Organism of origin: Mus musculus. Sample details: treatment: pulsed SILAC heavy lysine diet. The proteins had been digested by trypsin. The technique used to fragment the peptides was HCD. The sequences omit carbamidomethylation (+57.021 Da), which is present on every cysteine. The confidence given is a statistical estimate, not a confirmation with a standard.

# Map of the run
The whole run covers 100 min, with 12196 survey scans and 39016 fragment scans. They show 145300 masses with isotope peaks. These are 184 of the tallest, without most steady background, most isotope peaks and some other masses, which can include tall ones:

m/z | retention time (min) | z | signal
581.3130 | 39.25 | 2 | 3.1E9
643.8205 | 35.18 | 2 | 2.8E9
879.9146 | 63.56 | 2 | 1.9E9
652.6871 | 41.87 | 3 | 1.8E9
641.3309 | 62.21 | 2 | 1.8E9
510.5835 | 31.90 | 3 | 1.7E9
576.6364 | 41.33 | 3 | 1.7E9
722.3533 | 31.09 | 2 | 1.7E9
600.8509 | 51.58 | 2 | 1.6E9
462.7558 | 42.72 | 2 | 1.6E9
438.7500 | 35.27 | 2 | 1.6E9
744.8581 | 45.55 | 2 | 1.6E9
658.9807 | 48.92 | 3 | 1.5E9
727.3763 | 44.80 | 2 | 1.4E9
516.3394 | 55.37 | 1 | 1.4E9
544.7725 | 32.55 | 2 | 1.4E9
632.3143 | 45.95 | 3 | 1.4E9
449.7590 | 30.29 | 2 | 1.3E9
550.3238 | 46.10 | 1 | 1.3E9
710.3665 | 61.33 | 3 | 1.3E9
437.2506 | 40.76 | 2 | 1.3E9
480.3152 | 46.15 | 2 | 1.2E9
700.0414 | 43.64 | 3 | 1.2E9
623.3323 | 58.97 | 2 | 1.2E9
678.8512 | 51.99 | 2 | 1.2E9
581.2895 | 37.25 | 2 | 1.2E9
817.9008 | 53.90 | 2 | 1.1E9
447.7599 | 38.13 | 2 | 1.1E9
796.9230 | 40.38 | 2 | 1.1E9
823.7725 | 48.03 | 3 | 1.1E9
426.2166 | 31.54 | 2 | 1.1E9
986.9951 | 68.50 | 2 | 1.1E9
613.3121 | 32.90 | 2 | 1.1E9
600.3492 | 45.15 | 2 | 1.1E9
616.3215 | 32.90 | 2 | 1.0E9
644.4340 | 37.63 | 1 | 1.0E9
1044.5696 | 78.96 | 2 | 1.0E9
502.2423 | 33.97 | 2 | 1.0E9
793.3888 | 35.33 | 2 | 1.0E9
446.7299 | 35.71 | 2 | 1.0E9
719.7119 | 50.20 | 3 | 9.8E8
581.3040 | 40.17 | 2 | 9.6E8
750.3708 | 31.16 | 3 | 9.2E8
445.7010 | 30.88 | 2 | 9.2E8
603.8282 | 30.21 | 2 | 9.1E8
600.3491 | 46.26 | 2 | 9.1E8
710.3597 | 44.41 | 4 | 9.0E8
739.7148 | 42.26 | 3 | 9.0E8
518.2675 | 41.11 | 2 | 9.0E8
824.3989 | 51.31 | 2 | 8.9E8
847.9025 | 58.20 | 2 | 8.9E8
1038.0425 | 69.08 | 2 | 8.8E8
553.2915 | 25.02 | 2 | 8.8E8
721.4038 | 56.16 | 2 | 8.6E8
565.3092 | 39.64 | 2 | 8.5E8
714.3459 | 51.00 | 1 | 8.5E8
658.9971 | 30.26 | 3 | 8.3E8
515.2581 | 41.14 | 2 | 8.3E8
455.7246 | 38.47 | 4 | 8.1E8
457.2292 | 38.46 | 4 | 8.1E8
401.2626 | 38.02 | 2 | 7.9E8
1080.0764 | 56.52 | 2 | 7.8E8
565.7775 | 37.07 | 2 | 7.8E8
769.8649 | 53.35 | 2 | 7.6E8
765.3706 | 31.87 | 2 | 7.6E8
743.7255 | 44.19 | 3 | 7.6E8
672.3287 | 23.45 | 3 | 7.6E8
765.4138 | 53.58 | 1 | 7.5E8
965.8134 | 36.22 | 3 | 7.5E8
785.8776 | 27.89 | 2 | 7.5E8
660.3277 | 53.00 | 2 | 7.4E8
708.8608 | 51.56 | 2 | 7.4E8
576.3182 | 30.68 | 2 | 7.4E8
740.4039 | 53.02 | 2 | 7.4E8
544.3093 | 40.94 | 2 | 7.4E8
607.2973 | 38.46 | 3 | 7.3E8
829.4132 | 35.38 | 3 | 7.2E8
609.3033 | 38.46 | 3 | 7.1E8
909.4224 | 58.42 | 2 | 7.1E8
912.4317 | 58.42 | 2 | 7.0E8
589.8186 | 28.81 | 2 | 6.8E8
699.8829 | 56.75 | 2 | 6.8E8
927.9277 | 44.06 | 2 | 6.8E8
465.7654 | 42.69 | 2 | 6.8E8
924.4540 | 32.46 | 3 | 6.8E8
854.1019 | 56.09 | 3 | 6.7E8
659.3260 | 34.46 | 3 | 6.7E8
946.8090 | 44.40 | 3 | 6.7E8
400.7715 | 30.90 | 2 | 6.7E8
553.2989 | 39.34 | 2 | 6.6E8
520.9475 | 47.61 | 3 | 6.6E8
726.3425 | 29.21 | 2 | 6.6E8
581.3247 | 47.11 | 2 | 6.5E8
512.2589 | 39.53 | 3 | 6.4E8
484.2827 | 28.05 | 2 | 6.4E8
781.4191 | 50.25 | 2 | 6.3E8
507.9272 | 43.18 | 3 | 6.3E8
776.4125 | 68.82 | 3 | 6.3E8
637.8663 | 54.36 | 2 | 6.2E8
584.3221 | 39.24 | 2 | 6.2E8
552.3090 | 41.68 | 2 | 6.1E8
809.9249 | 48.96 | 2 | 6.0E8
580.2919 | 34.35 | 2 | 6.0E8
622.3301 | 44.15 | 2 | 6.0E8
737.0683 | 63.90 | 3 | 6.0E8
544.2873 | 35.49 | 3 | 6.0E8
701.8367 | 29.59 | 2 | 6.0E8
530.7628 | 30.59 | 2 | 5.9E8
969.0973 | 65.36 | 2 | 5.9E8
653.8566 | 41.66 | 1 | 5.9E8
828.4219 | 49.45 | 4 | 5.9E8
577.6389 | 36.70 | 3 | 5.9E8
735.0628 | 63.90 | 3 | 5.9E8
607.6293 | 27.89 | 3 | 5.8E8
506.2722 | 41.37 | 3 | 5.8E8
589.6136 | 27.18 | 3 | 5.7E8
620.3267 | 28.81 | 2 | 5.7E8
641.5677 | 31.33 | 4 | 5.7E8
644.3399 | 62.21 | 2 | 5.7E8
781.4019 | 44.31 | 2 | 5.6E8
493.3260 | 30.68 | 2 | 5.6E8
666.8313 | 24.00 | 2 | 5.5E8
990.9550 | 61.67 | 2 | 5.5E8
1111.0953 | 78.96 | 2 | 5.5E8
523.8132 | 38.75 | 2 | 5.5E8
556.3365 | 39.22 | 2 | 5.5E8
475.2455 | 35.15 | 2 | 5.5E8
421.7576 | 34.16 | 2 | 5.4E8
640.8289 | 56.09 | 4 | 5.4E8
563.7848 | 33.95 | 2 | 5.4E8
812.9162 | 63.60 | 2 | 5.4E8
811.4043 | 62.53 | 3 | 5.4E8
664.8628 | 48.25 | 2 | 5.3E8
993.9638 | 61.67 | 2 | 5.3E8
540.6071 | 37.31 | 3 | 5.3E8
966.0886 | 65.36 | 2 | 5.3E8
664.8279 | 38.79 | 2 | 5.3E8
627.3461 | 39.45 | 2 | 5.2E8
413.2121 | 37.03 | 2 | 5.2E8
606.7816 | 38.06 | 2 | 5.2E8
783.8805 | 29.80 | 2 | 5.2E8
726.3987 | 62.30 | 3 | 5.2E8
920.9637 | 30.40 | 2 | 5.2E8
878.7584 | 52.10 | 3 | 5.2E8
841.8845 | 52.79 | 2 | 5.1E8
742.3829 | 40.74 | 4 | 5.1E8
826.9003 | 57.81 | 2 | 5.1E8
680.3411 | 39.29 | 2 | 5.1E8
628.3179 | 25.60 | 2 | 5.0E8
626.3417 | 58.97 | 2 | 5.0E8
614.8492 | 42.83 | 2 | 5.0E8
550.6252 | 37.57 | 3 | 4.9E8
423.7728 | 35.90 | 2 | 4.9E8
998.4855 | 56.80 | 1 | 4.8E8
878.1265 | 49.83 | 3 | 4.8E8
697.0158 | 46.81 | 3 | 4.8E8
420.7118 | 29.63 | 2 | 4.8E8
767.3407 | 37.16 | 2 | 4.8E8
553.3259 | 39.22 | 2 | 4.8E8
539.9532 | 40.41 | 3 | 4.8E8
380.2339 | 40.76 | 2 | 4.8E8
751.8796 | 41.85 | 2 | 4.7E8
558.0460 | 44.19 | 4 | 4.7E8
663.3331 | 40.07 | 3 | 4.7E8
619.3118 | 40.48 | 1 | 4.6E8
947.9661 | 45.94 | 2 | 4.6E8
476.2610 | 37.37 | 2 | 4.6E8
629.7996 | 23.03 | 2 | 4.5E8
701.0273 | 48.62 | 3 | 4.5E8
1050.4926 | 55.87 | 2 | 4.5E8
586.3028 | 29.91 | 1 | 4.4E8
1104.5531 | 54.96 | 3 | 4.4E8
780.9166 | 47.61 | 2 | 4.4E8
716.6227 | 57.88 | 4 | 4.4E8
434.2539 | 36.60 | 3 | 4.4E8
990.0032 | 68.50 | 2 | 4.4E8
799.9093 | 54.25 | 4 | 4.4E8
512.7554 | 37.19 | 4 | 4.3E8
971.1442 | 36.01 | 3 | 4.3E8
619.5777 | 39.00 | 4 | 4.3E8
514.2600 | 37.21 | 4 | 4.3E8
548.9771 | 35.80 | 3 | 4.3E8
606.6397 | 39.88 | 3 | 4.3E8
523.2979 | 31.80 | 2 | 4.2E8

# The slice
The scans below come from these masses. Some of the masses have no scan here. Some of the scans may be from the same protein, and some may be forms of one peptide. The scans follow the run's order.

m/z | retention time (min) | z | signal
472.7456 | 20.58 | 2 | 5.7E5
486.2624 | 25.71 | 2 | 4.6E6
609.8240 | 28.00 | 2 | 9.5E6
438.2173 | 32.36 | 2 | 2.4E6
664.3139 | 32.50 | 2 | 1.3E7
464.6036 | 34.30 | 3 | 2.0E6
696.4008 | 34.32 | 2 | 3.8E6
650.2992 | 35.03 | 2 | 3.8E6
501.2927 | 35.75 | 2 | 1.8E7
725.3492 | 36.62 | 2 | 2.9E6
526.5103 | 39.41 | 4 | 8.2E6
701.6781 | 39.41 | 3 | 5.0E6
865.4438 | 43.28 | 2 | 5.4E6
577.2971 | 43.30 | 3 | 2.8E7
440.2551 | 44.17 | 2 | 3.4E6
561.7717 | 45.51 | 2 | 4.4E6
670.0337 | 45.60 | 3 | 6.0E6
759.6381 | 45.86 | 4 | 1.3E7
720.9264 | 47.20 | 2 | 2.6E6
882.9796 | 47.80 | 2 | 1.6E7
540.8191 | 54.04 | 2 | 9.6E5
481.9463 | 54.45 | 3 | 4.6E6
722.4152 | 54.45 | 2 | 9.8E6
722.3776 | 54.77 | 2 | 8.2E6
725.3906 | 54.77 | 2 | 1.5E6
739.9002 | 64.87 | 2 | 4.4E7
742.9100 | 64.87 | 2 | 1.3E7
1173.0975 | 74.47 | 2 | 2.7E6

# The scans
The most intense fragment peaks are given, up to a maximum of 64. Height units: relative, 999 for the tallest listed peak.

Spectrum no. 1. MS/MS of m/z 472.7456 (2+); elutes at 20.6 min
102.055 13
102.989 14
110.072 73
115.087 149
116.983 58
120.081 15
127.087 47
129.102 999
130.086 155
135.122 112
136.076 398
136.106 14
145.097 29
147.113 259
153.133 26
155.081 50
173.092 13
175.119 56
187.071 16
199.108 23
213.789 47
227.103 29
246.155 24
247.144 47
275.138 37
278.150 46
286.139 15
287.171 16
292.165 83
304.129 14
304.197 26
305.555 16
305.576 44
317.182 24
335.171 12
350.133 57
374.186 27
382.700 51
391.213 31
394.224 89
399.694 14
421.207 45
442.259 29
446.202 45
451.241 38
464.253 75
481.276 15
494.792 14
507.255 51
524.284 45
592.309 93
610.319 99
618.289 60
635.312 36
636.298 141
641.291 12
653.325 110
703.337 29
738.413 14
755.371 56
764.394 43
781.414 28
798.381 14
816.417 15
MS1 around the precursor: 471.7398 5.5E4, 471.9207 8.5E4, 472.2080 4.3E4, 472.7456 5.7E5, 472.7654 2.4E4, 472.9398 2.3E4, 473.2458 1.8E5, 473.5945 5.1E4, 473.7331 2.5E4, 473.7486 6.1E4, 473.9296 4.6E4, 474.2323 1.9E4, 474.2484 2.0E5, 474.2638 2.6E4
ID: YKEGYR(cit)K (prob. 0.90)
Peak assignments: imm E (102.055); y1-H2O (129.102); y1-NH3 (130.086); imm Y (136.076); y1 (147.113); b2-NH3 (275.138); y2-NH3 (287.171); b2 (292.165); y2 (304.197); internal EGY (350.133); y6-NH3²⁺ (382.700); y6²⁺ (391.213); b6²⁺ (399.694); b3 (421.207); y4-NH3 (507.255); y4 (524.284); y5-H2O (635.312); y5-NH3 (636.298); b5 (641.291); y5 (653.325); y6-NH3 (764.394); y6 (781.414); b6 (798.381)

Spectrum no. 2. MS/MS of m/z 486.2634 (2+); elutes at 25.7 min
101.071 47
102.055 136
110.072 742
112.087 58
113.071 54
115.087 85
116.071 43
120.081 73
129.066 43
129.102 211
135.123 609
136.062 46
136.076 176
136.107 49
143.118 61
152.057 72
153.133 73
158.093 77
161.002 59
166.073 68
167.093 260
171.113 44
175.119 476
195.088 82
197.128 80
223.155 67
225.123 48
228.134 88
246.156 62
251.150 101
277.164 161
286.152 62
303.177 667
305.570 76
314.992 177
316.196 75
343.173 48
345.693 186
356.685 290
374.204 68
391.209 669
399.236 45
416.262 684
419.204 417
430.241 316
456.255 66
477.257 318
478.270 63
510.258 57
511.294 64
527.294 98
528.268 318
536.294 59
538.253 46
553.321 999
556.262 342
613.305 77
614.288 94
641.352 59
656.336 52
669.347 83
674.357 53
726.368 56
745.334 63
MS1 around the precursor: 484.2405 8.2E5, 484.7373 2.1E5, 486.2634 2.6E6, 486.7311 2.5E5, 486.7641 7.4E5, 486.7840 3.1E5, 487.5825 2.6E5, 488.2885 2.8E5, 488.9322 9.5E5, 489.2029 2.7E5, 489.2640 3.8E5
ID: (pyro)-QLGHHIGAR (prob. 0.99)
Peak assignments: imm Q (101.071); imm H (110.072); imm R-NH3 (112.087); internal GA (129.066); internal LG-CO (143.118); y1-NH3 (158.093); internal GH-CO (167.093); internal LG (171.113); y1 (175.119); internal GH (195.088); a2 (197.128); internal HI-CO (223.155); b2 (225.123); y2 (246.156); internal HI (251.150); y5²⁺ (277.164); y3-NH3 (286.152); y3 (303.177); y6²⁺ (345.693); y7²⁺ (374.204); a4 (391.209); y4-NH3 (399.236); y4 (416.262); b4 (419.204); parent-H2O²⁺ (477.257); a5 (528.268); y5-NH3 (536.294); b5-H2O (538.253); y5 (553.321); b5 (556.262); a6 (641.352); b6 (669.347); b7 (726.368)

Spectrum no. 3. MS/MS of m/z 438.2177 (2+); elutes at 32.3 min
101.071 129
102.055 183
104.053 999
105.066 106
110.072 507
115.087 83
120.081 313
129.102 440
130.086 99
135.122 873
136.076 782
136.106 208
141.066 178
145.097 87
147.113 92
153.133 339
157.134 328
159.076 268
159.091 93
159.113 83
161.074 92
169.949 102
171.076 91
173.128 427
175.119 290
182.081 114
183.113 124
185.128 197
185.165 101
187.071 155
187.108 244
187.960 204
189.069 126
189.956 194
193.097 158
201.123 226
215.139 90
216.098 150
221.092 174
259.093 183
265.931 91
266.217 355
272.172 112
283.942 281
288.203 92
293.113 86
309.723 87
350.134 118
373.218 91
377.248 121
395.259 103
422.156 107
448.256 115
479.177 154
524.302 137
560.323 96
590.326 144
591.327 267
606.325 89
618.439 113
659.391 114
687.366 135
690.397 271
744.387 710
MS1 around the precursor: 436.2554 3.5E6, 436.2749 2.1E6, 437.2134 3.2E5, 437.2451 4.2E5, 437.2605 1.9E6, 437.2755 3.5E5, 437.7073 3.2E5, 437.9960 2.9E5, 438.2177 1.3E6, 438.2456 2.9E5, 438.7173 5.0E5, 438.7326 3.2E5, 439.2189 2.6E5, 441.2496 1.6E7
ID: MGYEELK(+6) (prob. 0.99)
Peak assignments: imm E (102.055); imm M (104.053); y1-H2O (135.122); imm Y (136.076); y1-NH3 (136.106); y1 (153.133); a2 (161.074); b2 (189.069); y2 (266.217); internal GYE (350.134); y3-H2O (377.248); y3 (395.259); internal YEE (422.156); internal GYEE (479.177); y4 (524.302); y5 (687.366); y6 (744.387)

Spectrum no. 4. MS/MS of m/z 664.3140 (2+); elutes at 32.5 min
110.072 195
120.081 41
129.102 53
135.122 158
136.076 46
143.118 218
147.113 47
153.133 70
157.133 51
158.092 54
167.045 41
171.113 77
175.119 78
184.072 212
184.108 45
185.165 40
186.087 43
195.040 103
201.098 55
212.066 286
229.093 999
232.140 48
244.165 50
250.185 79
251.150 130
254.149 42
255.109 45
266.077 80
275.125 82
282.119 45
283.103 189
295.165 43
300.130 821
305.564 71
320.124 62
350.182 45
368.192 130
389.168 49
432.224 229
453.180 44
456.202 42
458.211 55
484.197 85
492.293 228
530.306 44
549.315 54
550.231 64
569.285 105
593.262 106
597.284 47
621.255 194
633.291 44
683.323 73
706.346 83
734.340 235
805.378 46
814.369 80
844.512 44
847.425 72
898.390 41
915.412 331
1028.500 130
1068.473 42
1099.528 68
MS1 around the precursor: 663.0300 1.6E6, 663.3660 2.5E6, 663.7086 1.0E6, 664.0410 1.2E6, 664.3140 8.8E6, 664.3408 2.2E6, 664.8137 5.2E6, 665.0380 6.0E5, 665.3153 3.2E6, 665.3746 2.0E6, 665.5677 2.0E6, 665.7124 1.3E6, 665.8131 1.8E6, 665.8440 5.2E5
ID: NNAITMNHHLY (prob. 0.99)
Peak assignments: imm H (110.072); imm Y (136.076); internal NA-CO (158.092); internal NA (186.087); a2 (201.098); b2-NH3 (212.066); b2 (229.093); internal HL (251.150); internal HH (275.125); b3-H2O (282.119); b3-NH3 (283.103); y2 (295.165); b3 (300.130); internal NHH (389.168); y3 (432.224); y7²⁺ (458.211); internal TMNH (484.197); y4 (569.285); y5 (683.323); y6 (814.369); y7-NH3 (898.390); y7 (915.412); y8 (1028.500); y9 (1099.528)

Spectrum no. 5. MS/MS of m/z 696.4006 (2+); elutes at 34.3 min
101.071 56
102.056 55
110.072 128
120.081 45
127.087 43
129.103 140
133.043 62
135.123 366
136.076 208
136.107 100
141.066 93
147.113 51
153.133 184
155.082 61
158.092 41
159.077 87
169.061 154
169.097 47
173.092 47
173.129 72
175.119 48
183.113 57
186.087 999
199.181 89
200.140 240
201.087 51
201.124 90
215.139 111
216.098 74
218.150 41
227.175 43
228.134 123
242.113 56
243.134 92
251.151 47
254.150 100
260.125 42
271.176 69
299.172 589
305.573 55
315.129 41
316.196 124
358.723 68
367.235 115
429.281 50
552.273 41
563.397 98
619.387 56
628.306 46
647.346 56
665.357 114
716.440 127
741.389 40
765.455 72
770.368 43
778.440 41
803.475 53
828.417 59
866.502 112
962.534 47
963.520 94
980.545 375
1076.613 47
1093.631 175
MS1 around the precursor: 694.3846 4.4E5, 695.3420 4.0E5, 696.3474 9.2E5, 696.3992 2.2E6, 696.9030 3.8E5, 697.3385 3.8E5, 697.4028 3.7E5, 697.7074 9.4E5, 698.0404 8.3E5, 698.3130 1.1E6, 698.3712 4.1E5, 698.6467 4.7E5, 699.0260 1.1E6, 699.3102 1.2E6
ID: ANLINTSDK(+6)LYK(+6) (prob. 0.99)
Peak assignments: y1-H2O (135.123); imm Y (136.076); y1-NH3 (136.107); y1 (153.133); a2 (158.092); b2-NH3 (169.061); b2 (186.087); internal LI-CO (199.181); internal NL-CO (200.140); internal NT (216.098); internal LI (227.175); internal NL (228.134); a3 (271.176); b3 (299.172); y2 (316.196); y3 (429.281); y4 (563.397); y6 (765.455); y7 (866.502); y8-H2O (962.534); b9 (963.520); y8 (980.545); b10 (1076.613); y9 (1093.631)

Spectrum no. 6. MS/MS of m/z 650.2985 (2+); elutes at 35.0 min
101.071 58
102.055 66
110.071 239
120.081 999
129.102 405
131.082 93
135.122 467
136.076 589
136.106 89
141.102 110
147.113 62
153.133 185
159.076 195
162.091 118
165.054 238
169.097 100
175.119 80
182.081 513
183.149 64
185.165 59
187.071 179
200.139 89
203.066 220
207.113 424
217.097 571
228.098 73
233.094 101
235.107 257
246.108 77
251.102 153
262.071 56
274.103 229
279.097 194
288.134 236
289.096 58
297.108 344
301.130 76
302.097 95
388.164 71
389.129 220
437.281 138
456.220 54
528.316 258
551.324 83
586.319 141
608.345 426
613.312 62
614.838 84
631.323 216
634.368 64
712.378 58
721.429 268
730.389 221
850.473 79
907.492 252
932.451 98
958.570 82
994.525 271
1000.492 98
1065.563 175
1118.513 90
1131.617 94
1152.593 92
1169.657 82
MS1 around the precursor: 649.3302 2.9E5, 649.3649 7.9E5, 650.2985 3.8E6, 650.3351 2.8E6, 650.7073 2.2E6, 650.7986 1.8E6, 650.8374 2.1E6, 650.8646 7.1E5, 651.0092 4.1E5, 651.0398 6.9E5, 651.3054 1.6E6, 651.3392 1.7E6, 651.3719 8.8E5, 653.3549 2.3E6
ID: KCQTLVSDADY (prob. 0.99)
Peak assignments: imm Q (101.071); imm Y (136.076); y1 (182.081); y2-H2O (279.097); y2 (297.108); b5-H2O (613.312); b5 (631.323); b6-H2O (712.378); b6 (730.389); b8 (932.451); b10 (1118.513)

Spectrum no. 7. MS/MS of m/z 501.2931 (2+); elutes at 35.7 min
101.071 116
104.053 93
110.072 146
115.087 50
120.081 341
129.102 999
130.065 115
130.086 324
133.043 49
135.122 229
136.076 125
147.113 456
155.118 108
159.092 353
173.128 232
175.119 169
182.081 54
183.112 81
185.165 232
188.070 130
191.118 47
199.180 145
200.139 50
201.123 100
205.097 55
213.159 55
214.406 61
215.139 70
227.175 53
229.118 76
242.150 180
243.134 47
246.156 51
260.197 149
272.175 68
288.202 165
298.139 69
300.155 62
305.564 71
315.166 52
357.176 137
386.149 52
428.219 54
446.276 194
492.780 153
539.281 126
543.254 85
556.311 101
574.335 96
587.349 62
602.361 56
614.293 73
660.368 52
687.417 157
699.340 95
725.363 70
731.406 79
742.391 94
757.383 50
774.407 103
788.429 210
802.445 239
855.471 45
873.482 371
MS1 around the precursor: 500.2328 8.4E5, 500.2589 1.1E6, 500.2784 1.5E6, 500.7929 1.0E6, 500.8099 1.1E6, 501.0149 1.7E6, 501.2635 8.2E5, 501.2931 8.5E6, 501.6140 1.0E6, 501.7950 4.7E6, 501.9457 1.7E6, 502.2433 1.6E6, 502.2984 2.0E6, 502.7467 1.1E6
ID: KADLQWLK (prob. 0.99)
Peak assignments: imm Q (101.071); y1-H2O (129.102); y1-NH3 (130.086); y1 (147.113); imm W (159.092); b2-NH3 (183.112); b2 (200.139); y2 (260.197); b3-NH3 (298.139); internal ADL (300.155); b3 (315.166); internal DLQ (357.176); y3 (446.276); parent-NH3²⁺ (492.780); b5-NH3 (539.281); internal DLQW (543.254); b5 (556.311); y4 (574.335); y5 (687.417); b6-NH3 (725.363); b6 (742.391); y6 (802.445); b7 (855.471); y7 (873.482)

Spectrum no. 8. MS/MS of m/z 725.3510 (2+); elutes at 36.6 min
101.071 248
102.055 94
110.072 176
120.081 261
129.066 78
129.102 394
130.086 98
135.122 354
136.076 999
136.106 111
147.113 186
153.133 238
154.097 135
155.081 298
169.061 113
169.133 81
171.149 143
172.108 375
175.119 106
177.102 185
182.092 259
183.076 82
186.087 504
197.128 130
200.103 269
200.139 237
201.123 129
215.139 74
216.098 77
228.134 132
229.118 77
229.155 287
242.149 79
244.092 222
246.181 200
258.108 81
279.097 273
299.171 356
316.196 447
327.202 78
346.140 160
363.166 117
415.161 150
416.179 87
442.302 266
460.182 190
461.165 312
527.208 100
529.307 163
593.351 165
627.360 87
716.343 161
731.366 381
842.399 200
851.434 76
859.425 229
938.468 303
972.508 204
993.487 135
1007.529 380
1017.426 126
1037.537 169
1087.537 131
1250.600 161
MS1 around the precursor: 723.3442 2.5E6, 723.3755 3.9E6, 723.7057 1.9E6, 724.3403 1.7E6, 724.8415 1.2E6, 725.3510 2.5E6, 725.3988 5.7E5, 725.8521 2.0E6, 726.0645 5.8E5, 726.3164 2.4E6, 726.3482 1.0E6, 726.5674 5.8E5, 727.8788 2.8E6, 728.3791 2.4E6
ID: QAYDLQSDNVYK(+6) (prob. 0.99)
Peak assignments: a1 (101.071); y1-H2O (135.122); imm Y (136.076); y1-NH3 (136.106); y1 (153.133); a2 (172.108); b2-H2O (182.092); b2-NH3 (183.076); b2 (200.103); internal DL-CO (201.123); internal QS (216.098); internal DL (229.118); internal LQ (242.149); internal YD (279.097); y2-NH3 (299.171); y2 (316.196); b3-NH3 (346.140); b3 (363.166); internal SDNV (416.179); b4-H2O (460.182); b4-NH3 (461.165); y4 (529.307); parent-H2O²⁺ (716.343); y6 (731.366); y7-NH3 (842.399); y7 (859.425); y8 (972.508); b9-H2O (1017.426); y9 (1087.537); y10 (1250.600)

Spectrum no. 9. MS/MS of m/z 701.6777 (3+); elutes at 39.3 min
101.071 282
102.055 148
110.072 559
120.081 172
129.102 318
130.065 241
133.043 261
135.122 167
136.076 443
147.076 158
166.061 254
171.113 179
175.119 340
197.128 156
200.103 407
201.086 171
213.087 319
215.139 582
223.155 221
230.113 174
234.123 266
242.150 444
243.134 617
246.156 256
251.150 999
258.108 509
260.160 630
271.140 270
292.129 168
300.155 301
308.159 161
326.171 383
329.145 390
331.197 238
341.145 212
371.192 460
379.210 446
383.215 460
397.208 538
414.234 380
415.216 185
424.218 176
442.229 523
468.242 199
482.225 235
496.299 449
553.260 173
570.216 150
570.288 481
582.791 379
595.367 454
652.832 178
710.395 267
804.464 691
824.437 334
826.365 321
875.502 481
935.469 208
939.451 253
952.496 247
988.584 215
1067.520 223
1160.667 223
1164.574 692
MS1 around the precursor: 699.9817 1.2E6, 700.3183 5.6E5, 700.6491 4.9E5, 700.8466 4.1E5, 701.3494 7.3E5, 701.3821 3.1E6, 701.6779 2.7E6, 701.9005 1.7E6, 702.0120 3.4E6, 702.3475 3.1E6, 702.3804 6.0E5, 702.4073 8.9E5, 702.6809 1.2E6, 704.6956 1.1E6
ID: LHQWTCLPDQNDVIHAR (prob. 0.99)
Peak assignments: imm Q (101.071); imm H (110.072); imm C(cam) (133.043); y1 (175.119); a2 (223.155); y2 (246.156); b2 (251.150); internal LPD (326.171); internal NDV (329.145); internal PDQ (341.145); b3 (379.210); y3 (383.215); internal NDVI (442.229); y8-NH3²⁺ (468.242); y4 (496.299); internal PDQND (570.216); y10²⁺ (582.791); y5 (595.367); y6 (710.395); y7 (824.437); b6 (826.365); y8-NH3 (935.469); b7 (939.451); y8 (952.496); y9 (1067.520); y10 (1164.574)

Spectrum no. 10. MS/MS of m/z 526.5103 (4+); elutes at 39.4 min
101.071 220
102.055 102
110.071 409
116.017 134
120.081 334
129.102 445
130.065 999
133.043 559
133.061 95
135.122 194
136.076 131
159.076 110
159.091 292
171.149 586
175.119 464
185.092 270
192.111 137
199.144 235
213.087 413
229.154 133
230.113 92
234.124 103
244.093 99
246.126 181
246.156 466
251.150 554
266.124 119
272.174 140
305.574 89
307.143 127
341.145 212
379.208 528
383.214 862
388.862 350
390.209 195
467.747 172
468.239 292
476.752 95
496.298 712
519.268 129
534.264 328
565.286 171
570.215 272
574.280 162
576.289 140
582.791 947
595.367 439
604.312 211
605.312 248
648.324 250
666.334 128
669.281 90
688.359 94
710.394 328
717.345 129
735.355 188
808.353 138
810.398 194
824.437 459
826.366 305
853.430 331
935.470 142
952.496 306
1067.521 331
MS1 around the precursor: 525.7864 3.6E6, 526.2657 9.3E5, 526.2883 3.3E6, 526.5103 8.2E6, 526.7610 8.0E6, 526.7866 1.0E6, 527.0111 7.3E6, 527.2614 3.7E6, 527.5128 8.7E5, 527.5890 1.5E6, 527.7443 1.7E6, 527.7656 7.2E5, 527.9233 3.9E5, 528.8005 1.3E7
The same neutral mass as scan 9, in a different charge state and at about the same time. The peaks in common include that scan's y3, y4, y5, y6, y7, y8, y9 and y10²⁺.
ID: LHQWTCLPDQNDVIHAR (prob. 0.99)
Peak assignments: imm Q (101.071); imm H (110.071); imm C(cam) (133.043); imm W (159.091); y1 (175.119); internal PD-CO (185.092); y3²⁺ (192.111); internal PD (213.087); internal DQ (244.093); y2 (246.156); b2 (251.150); internal HQ (266.124); internal PDQ (341.145); b3 (379.208); y3 (383.214); y10³⁺ (388.862); y8-H2O²⁺ (467.747); y8-NH3²⁺ (468.239); y8²⁺ (476.752); y4 (496.298); y9²⁺ (534.264); b4 (565.286); internal PDQND (570.215); y10-NH3²⁺ (574.280); y10²⁺ (582.791); y5 (595.367); b5-H2O (648.324); b5 (666.334); internal PDQNDV (669.281); y6 (710.394); b6-H2O (808.353); y7 (824.437); b6 (826.366); y8-NH3 (935.470); y8 (952.496); y9 (1067.521)

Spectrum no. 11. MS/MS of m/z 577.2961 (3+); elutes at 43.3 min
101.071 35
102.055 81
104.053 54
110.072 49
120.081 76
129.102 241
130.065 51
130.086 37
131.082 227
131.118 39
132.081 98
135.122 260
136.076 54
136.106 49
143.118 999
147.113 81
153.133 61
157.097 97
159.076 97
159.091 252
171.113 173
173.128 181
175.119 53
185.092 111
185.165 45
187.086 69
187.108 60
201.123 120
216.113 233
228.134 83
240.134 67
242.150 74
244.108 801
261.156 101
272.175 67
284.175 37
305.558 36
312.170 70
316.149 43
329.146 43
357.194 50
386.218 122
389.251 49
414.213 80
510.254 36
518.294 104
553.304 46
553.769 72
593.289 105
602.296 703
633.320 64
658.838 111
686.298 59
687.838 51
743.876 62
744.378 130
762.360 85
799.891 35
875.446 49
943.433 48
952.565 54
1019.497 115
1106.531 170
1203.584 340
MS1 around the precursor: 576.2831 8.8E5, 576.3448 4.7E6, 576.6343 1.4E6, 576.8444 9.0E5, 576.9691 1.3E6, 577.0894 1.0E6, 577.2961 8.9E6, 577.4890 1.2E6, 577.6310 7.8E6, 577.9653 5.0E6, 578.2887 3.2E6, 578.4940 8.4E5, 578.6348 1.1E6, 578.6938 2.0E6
ID: GIGWIPSGSLEDEKNK (prob. 0.99)
Peak assignments: imm E (102.055); y1-H2O (129.102); y1-NH3 (130.086); y2²⁺ (131.082); a2 (143.118); y1 (147.113); internal PS-CO (157.097); imm W (159.091); b2 (171.113); internal SL-CO (173.128); internal PS (185.092); internal SL (201.123); internal GW-CO (216.113); b3 (228.134); internal GW (244.108); y2 (261.156); internal PSGS (329.146); internal IGW (357.194); a4 (386.218); y3 (389.251); b4 (414.213); y9²⁺ (510.254); y4 (518.294); y10²⁺ (553.769); y11-H2O²⁺ (593.289); y11²⁺ (602.296); y5 (633.320); y12²⁺ (658.838); y6 (762.360); y7 (875.446); y9 (1019.497); y10 (1106.531); y11 (1203.584)

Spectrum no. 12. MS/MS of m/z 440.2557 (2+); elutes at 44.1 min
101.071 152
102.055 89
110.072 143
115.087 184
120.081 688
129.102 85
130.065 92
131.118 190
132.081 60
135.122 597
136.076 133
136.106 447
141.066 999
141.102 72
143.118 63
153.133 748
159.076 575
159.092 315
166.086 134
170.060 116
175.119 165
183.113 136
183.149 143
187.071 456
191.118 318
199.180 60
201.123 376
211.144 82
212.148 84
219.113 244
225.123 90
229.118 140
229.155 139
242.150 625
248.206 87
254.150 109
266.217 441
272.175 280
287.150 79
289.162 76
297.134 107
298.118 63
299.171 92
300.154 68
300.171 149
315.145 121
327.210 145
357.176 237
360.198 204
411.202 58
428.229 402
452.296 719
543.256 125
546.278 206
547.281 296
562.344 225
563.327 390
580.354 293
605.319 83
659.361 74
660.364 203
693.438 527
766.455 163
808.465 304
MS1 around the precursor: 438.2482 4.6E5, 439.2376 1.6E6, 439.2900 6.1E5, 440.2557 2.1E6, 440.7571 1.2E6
ID: ADLQWLK(+6) (prob. 0.99)
Peak assignments: imm Q (101.071); y1-H2O (135.122); y1-NH3 (136.106); y1 (153.133); a2 (159.076); imm W (159.092); b2 (187.071); y2-H2O (248.206); y2 (266.217); b3 (300.154); internal DLQ (357.176); internal LQW (428.229); y3 (452.296); internal DLQW (543.256); y4-H2O (562.344); y4-NH3 (563.327); y4 (580.354); y5 (693.438); y6 (808.465)

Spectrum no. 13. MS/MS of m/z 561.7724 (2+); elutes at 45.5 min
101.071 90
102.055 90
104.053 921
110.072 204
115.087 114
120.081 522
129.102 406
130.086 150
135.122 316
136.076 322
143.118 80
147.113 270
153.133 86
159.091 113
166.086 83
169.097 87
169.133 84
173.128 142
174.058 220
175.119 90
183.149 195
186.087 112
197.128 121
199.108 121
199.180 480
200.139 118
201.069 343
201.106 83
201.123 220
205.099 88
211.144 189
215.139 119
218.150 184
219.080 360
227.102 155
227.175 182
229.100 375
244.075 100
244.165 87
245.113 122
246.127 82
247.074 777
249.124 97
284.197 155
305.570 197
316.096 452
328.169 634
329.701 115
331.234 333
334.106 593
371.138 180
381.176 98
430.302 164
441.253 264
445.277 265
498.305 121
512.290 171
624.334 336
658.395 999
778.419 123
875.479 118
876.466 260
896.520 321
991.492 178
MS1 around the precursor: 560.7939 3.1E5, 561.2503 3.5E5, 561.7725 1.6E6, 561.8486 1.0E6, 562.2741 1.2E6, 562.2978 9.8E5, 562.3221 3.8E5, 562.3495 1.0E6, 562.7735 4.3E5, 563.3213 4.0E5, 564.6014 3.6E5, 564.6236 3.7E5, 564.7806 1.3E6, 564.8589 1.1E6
ID: MDSMPMVLAK (prob. 0.99)
Peak assignments: imm M (104.053); y1-H2O (129.102); y1-NH3 (130.086); y1 (147.113); y2-H2O (200.139); y2-NH3 (201.123); y2 (218.150); a2 (219.080); b2 (247.074); internal VLA (284.197); b3-H2O (316.096); internal PMV (328.169); y6²⁺ (329.701); y3 (331.234); b3 (334.106); y4 (430.302); internal PMVL (441.253); internal PMVLA (512.290); y6 (658.395); y8 (876.466); y9 (991.492)

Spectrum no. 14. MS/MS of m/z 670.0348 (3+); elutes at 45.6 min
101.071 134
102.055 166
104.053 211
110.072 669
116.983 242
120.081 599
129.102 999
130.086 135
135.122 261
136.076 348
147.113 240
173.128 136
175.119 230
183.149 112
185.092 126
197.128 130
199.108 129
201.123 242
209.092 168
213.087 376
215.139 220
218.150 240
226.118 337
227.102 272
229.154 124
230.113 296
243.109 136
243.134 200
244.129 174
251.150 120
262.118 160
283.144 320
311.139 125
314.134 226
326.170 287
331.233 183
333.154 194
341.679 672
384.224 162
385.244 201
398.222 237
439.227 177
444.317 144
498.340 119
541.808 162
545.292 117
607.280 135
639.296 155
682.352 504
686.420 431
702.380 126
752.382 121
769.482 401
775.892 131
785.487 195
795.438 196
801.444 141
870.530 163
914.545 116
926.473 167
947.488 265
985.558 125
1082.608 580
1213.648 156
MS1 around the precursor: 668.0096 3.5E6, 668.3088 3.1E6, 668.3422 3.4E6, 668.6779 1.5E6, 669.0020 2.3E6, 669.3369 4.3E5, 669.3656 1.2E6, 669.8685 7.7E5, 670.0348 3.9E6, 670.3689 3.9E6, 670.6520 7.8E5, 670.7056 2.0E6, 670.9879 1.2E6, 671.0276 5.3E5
ID: DKTTVHIMPDTPEVILAK (prob. 0.90)
Peak assignments: imm E (102.055); imm M (104.053); imm H (110.072); y1-H2O (129.102); y1-NH3 (130.086); y1 (147.113); internal PD-CO (185.092); internal TP (199.108); y2-NH3 (201.123); internal PD (213.087); y2 (218.150); b2-H2O (226.118); b2-NH3 (227.102); b2 (244.129); internal HI (251.150); internal PDT (314.134); internal PEV (326.170); y3 (331.233); b6²⁺ (341.679); y7²⁺ (385.244); b7²⁺ (398.222); internal TTVH (439.227); y4 (444.317); y10²⁺ (541.808); b5 (545.292); internal PDTPEV (639.296); b6 (682.352); y7 (769.482); b7 (795.438); y8 (870.530); b8 (926.473); y9 (985.558); y10 (1082.608); y11 (1213.648)

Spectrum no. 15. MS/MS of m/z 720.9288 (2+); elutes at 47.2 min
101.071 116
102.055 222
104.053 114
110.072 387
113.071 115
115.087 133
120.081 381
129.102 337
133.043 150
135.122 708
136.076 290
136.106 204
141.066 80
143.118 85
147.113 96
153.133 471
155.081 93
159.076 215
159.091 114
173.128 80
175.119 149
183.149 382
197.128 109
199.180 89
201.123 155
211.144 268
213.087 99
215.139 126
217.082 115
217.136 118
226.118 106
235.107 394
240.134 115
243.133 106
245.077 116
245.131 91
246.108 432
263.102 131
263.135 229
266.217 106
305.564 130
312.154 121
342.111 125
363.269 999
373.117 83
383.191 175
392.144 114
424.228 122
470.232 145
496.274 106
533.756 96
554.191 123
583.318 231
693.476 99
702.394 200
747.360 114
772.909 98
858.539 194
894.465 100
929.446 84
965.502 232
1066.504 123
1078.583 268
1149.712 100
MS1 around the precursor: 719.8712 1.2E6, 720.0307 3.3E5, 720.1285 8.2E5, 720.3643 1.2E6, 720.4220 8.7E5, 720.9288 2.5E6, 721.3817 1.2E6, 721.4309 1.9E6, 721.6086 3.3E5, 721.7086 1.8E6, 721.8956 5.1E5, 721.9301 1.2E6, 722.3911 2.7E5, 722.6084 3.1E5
ID: K(+6)GYDLPVDAIPIK(+6) (prob. 0.99)
Peak assignments: y1-H2O (135.122); imm Y (136.076); y1-NH3 (136.106); y1 (153.133); b2-NH3 (175.119); y2 (266.217); internal PVD (312.154); y3 (363.269); internal PVDA (383.191); b4 (470.232); internal PVDAI (496.274); b5 (583.318); y8 (858.539); b8 (894.465); b9 (965.502); b10 (1078.583)

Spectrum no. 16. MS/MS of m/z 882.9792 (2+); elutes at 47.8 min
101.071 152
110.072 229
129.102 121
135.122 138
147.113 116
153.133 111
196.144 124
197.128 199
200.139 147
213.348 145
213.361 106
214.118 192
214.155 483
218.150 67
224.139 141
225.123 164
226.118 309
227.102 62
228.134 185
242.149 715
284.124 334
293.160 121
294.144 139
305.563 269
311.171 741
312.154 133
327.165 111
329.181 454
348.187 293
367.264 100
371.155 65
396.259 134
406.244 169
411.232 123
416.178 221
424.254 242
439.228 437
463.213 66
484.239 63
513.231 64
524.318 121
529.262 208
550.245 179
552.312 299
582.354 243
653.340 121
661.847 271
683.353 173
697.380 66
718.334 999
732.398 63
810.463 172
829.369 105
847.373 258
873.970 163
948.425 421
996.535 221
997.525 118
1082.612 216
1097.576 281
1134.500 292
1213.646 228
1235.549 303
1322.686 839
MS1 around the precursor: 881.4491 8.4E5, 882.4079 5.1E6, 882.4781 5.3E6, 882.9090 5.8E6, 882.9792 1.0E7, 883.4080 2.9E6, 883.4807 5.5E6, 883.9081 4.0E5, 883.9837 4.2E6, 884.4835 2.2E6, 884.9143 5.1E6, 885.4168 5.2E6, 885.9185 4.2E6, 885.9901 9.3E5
Relative to scan 14, this peptide measures about 243.14 Da lighter. The peaks in common include scan 14's y1, y2, y10 and y11. Shifted by that mass: that scan's b7 to 552.312 (b5 here).
ID: TTVHIMPDTPEVILAK (prob. 0.90)
Peak assignments: imm H (110.072); y1-H2O (129.102); y1 (147.113); y2-H2O (200.139); y2 (218.150); a4 (411.232); b4 (439.228); a5 (524.318); b5 (552.312); b6 (683.353); y13²⁺ (732.398); parent-H2O²⁺ (873.970); y10 (1082.612); y11 (1213.646)
Probably co-isolated: DSVNLTWTEPASDGGSK, charge 2, m/z 882.41; its peaks: y4 (348.187); b4 (416.178); y5 (463.213); b5 (529.262); y6 (550.245); y8 (718.334); y9 (847.373); y10 (948.425); y11 (1134.500); y12 (1235.549)

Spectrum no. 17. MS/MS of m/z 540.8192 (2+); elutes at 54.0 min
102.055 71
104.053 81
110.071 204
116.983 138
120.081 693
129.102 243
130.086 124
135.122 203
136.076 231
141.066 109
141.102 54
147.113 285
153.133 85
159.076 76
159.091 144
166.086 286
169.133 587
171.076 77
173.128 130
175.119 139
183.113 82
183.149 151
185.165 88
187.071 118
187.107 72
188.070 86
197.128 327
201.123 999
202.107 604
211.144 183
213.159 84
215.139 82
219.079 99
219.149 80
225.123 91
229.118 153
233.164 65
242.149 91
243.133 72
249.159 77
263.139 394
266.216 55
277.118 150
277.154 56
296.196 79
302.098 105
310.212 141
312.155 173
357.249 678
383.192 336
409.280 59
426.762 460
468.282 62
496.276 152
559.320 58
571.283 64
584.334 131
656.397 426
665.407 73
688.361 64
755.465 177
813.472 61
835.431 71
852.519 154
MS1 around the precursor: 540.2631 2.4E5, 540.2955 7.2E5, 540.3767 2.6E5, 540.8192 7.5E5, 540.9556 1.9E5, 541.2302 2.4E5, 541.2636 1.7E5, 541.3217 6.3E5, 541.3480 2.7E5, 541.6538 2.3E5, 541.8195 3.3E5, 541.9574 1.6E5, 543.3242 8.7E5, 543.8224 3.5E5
ID: DLPVDAIPIK (prob. 0.99)
Peak assignments: y1-H2O (129.102); y1-NH3 (130.086); y1 (147.113); a2 (201.123); b2 (229.118); internal LPV (310.212); internal PVD (312.155); y3 (357.249); internal PVDA (383.192); y8²⁺ (426.762); internal PVDAI (496.276); y6 (656.397); y7 (755.465); y8 (852.519)

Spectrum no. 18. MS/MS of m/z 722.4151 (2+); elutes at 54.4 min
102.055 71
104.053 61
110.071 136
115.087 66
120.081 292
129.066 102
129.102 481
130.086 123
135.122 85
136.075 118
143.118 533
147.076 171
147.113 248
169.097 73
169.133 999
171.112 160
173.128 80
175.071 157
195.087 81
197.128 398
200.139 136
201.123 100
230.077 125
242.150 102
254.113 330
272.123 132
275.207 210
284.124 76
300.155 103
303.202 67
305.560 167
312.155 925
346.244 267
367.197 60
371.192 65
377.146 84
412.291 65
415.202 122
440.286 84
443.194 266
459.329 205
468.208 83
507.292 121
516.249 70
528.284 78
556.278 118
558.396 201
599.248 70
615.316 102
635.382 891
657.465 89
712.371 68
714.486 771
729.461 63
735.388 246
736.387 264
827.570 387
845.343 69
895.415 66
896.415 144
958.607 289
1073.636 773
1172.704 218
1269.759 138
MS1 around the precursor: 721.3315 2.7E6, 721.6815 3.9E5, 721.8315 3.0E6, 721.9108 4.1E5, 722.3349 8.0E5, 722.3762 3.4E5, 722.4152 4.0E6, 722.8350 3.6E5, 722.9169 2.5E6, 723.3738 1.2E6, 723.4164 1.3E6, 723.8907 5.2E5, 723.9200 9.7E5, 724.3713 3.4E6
ID: SSPVDMLGVVLAKK (prob. 0.99)
Peak assignments: imm M (104.053); y1-H2O (129.102); y1-NH3 (130.086); internal LG-CO (143.118); a2 (147.076); y1 (147.113); internal PV-CO (169.133); internal LG (171.112); b2 (175.071); internal PV (197.128); internal AK (200.139); b3-H2O (254.113); b3 (272.123); y2 (275.207); internal PVD (312.155); y3 (346.244); b4 (371.192); internal VLAK (412.291); internal PVDM (443.194); y4 (459.329); b5-H2O (468.208); internal PVDML (556.278); y5 (558.396); b6-H2O (599.248); y12²⁺ (635.382); y6 (657.465); y7 (714.486); y8 (827.570); y9 (958.607); y10 (1073.636); y11 (1172.704); y12 (1269.759)

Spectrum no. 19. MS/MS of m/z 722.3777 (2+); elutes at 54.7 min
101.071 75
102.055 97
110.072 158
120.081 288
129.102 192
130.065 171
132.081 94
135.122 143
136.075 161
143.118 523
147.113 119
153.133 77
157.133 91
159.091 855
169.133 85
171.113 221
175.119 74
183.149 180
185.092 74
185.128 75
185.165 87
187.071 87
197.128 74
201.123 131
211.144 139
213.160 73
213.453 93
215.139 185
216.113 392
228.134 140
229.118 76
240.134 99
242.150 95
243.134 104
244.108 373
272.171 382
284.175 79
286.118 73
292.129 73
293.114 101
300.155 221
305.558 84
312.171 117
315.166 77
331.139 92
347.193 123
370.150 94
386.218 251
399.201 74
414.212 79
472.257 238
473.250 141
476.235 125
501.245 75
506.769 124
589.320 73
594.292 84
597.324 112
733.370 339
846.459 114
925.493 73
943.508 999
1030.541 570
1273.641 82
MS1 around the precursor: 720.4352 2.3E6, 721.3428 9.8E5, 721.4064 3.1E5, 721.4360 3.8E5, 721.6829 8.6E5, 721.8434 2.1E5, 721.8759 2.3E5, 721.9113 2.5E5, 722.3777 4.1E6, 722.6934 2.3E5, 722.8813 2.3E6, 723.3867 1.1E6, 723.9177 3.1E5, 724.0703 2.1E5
ID: GIGWSPLGSLEAEK (prob. 0.99)
Peak assignments: imm E (102.055); y1-H2O (129.102); a2 (143.118); y1 (147.113); imm W (159.091); b2 (171.113); internal PL-CO (183.149); internal SP (185.092); internal SL (201.123); internal PL (211.144); internal LE-CO (215.139); internal GW-CO (216.113); b3 (228.134); internal LE (243.134); internal GW (244.108); internal GWS (331.139); y3 (347.193); a4 (386.218); b4 (414.212); y9²⁺ (472.257); a5 (473.250); y4 (476.235); b5 (501.245); y10-H2O²⁺ (506.769); y5 (589.320); internal PLGSLE (597.324); y7 (733.370); y8 (846.459); y9-H2O (925.493); y9 (943.508); y10 (1030.541); y12 (1273.641)

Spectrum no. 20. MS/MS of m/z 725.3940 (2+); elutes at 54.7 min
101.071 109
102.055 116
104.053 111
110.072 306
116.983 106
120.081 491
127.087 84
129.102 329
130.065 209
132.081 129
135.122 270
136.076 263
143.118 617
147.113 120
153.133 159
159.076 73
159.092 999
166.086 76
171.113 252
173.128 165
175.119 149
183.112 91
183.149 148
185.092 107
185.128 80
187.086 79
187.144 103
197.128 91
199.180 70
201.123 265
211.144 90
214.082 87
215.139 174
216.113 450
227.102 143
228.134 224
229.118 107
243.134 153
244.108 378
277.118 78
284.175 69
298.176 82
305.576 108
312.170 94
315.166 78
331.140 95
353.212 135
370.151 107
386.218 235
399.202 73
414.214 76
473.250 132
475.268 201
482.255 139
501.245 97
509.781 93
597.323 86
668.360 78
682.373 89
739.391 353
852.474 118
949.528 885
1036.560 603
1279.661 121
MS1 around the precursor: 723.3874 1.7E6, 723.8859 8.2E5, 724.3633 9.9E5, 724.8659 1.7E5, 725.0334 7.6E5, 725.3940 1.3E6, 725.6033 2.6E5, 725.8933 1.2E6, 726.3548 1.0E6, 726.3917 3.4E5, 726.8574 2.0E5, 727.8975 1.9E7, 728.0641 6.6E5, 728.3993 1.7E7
Compared with scan 19, the neutral mass is about 6.03 Da heavier. Recurring here: scan 19's b2, b3, b4 and b5. Shifted by that mass, divided by the ion's charge: scan 19's y4 to 482.255, y7 to 739.391, y8 to 852.474, y9 to 949.528, y9²⁺ to 475.268.
ID: GIGWSPLGSLEAEK(+6) (prob. 0.90)
Peak assignments: imm E (102.055); y1-H2O (135.122); a2 (143.118); y1 (153.133); imm W (159.092); b2 (171.113); internal SL-CO (173.128); internal SL-H2O (183.112); internal PL-CO (183.149); internal SP (185.092); internal SL (201.123); internal PL (211.144); internal LE-CO (215.139); internal GW-CO (216.113); b3 (228.134); internal LE (243.134); internal GW (244.108); internal SPL (298.176); internal GWS (331.140); y3 (353.212); a4 (386.218); b4 (414.214); a5 (473.250); y9²⁺ (475.268); y4 (482.255); b5 (501.245); y10-H2O²⁺ (509.781); internal PLGSLE (597.323); y6 (682.373); y7 (739.391); y8 (852.474); y9 (949.528); y10 (1036.560); y12 (1279.661)

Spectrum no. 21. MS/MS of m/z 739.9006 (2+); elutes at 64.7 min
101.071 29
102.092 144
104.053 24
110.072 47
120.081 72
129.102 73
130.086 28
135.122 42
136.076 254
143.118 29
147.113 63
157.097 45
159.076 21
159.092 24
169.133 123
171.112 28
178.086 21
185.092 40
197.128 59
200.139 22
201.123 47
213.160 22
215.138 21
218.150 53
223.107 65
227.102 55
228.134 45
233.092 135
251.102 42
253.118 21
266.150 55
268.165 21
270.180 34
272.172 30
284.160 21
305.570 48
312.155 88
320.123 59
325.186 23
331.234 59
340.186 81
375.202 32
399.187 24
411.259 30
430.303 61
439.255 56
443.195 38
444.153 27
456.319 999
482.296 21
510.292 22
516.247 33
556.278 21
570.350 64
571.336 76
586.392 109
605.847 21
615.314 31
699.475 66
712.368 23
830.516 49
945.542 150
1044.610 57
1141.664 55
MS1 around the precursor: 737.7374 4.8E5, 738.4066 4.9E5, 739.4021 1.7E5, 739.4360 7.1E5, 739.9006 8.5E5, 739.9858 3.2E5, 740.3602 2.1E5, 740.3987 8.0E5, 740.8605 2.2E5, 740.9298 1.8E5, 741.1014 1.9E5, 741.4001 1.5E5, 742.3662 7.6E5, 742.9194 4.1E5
ID: YSSPVDMLGVVLAK (prob. 0.99)
Peak assignments: imm M (104.053); y1-H2O (129.102); y1-NH3 (130.086); imm Y (136.076); y1 (147.113); y2-H2O (200.139); y2-NH3 (201.123); y2 (218.150); a2 (223.107); b2-H2O (233.092); b2 (251.102); internal SPV-H2O (266.150); internal LGV (270.180); internal SPV (284.160); internal PVD (312.155); b3-H2O (320.123); y3 (331.234); internal SPVD (399.187); y4 (430.303); internal PVDM (443.195); b5-H2O (516.247); internal PVDML (556.278); y11²⁺ (571.336); y6 (586.392); y12-H2O²⁺ (605.847); y7 (699.475); y8 (830.516); y9 (945.542); y10 (1044.610); y11 (1141.664)

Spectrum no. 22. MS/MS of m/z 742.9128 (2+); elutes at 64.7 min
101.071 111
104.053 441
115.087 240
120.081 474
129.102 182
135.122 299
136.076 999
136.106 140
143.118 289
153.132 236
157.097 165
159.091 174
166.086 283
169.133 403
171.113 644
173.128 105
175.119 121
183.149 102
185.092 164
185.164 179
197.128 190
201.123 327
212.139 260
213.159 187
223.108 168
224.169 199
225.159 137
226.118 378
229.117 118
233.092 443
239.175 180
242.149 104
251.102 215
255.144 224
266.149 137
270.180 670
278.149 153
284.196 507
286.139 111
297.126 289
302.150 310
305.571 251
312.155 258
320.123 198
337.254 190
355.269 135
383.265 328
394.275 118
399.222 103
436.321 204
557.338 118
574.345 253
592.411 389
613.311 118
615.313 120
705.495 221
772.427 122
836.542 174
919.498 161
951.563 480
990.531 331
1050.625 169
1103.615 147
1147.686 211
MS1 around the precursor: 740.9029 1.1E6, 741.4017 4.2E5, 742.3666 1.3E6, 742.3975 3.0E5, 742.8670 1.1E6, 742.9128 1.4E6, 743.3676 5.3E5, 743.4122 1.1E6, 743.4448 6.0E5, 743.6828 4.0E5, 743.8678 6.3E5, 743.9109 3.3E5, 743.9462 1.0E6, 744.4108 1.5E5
Compared with scan 21, the neutral mass is about 6.02 Da heavier. The peaks in common include that scan's b2. Shifted by that mass: that scan's y1 to 153.132, y2 to 224.169, y3 to 337.254, y4 to 436.321, y6 to 592.411.
ID: YSSPVDMLGVVLAK(+6) (prob. 0.99)
Peak assignments: imm M (104.053); y1-H2O (135.122); imm Y (136.076); y1-NH3 (136.106); y1 (153.132); a2 (223.108); y2 (224.169); b2-H2O (233.092); b2 (251.102); internal LGV (270.180); internal VLA (284.196); internal PVD (312.155); b3-H2O (320.123); y3 (337.254); internal VVLA (383.265); y4 (436.321); y11²⁺ (574.345); y6 (592.411); y7 (705.495); y8 (836.542); y9 (951.563); y10 (1050.625); y11 (1147.686)

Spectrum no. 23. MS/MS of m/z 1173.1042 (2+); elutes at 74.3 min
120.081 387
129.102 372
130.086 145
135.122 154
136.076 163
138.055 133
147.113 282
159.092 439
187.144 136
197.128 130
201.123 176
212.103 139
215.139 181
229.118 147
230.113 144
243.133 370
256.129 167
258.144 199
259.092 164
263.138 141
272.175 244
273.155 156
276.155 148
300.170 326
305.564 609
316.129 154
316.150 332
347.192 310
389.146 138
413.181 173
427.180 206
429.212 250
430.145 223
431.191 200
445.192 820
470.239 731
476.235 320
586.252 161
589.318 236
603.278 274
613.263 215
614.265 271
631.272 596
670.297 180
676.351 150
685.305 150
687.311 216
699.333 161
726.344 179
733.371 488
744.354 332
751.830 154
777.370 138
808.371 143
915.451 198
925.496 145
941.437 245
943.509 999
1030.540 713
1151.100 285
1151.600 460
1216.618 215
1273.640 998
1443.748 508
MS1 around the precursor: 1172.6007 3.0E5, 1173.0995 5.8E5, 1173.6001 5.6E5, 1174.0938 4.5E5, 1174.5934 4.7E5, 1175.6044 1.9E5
ID: SDLEWLRGIGWSPLGSLEAEK with an M+2 precursor (prob. 0.98)
Peak assignments: y1-H2O (129.102); y1-NH3 (130.086); y1 (147.113); imm W (159.092); internal SL (201.123); internal LE-CO (215.139); internal DL (229.118); internal LE (243.133); y2-H2O (258.144); internal WL-CO (272.175); y2 (276.155); internal WL (300.170); internal EW (316.129); b3 (316.150); y3 (347.192); b4-H2O (427.180); internal LEW (429.212); b4 (445.192); y4 (476.235); y5 (589.318); a5 (603.278); b5-H2O (613.263); b5-H2O M+1 (614.265); b5 (631.272); y6 (676.351); b6-H2O (726.344); y7 (733.371); b6 (744.354); y9-H2O (925.496); y9 (943.509); y10 (1030.540); y11 (1216.618); y12 (1273.640); y14 (1443.748)

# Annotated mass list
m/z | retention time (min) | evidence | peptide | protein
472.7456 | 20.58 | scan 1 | YKEGYR(cit)K | Neb
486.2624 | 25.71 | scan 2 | (pyro)-QLGHHIGAR | Neb
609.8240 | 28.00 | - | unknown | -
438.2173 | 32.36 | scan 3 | MGYEELK(+6) | Neb
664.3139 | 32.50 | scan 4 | NNAITMNHHLY | Neb
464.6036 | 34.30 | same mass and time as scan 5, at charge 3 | ANLINTSDK(+6)LYK(+6) | Neb
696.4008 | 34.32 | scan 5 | ANLINTSDK(+6)LYK(+6) | Neb
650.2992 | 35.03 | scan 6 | KCQTLVSDADY | Neb
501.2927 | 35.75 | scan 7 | KADLQWLK | Neb
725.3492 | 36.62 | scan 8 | QAYDLQSDNVYK(+6) | Neb
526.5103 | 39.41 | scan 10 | LHQWTCLPDQNDVIHAR | Neb
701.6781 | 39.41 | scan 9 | LHQWTCLPDQNDVIHAR | Neb
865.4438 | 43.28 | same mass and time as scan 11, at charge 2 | GIGWIPSGSLEDEKNK | Neb
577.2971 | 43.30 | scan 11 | GIGWIPSGSLEDEKNK | Neb
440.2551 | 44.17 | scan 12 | ADLQWLK(+6) | Neb
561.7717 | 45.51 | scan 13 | MDSMPMVLAK | Neb
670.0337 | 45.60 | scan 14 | DKTTVHIMPDTPEVILAK | Neb
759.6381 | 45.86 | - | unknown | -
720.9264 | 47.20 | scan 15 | K(+6)GYDLPVDAIPIK(+6) | Neb
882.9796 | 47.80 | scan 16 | TTVHIMPDTPEVILAK | Neb
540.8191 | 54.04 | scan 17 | DLPVDAIPIK | Neb
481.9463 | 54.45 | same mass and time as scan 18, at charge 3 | SSPVDMLGVVLAKK | Neb
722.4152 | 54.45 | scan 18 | SSPVDMLGVVLAKK | Neb
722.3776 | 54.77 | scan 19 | GIGWSPLGSLEAEK | Neb
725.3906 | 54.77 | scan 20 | GIGWSPLGSLEAEK(+6) | Neb
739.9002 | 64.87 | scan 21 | YSSPVDMLGVVLAK | Neb
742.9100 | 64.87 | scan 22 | YSSPVDMLGVVLAK(+6) | Neb
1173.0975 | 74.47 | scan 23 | SDLEWLRGIGWSPLGSLEAEK with an M+2 precursor | Neb

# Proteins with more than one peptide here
- Scans 1, 2, 3, 4, 5, 6, 7, 8, 9, 10, 11, 12, 13, 14, 15, 16, 17, 18, 19, 20, 21, 22 and 23: 20 peptides of Nebulin (Neb, A0A571BF58). These scans cover residues 2409-2429, 2500-2518, 2520-2532, 2553-2561, 2595-2619, 2623-2674, 2698-2718, 2725-2742 and 2789-2795 of its 7523 residues.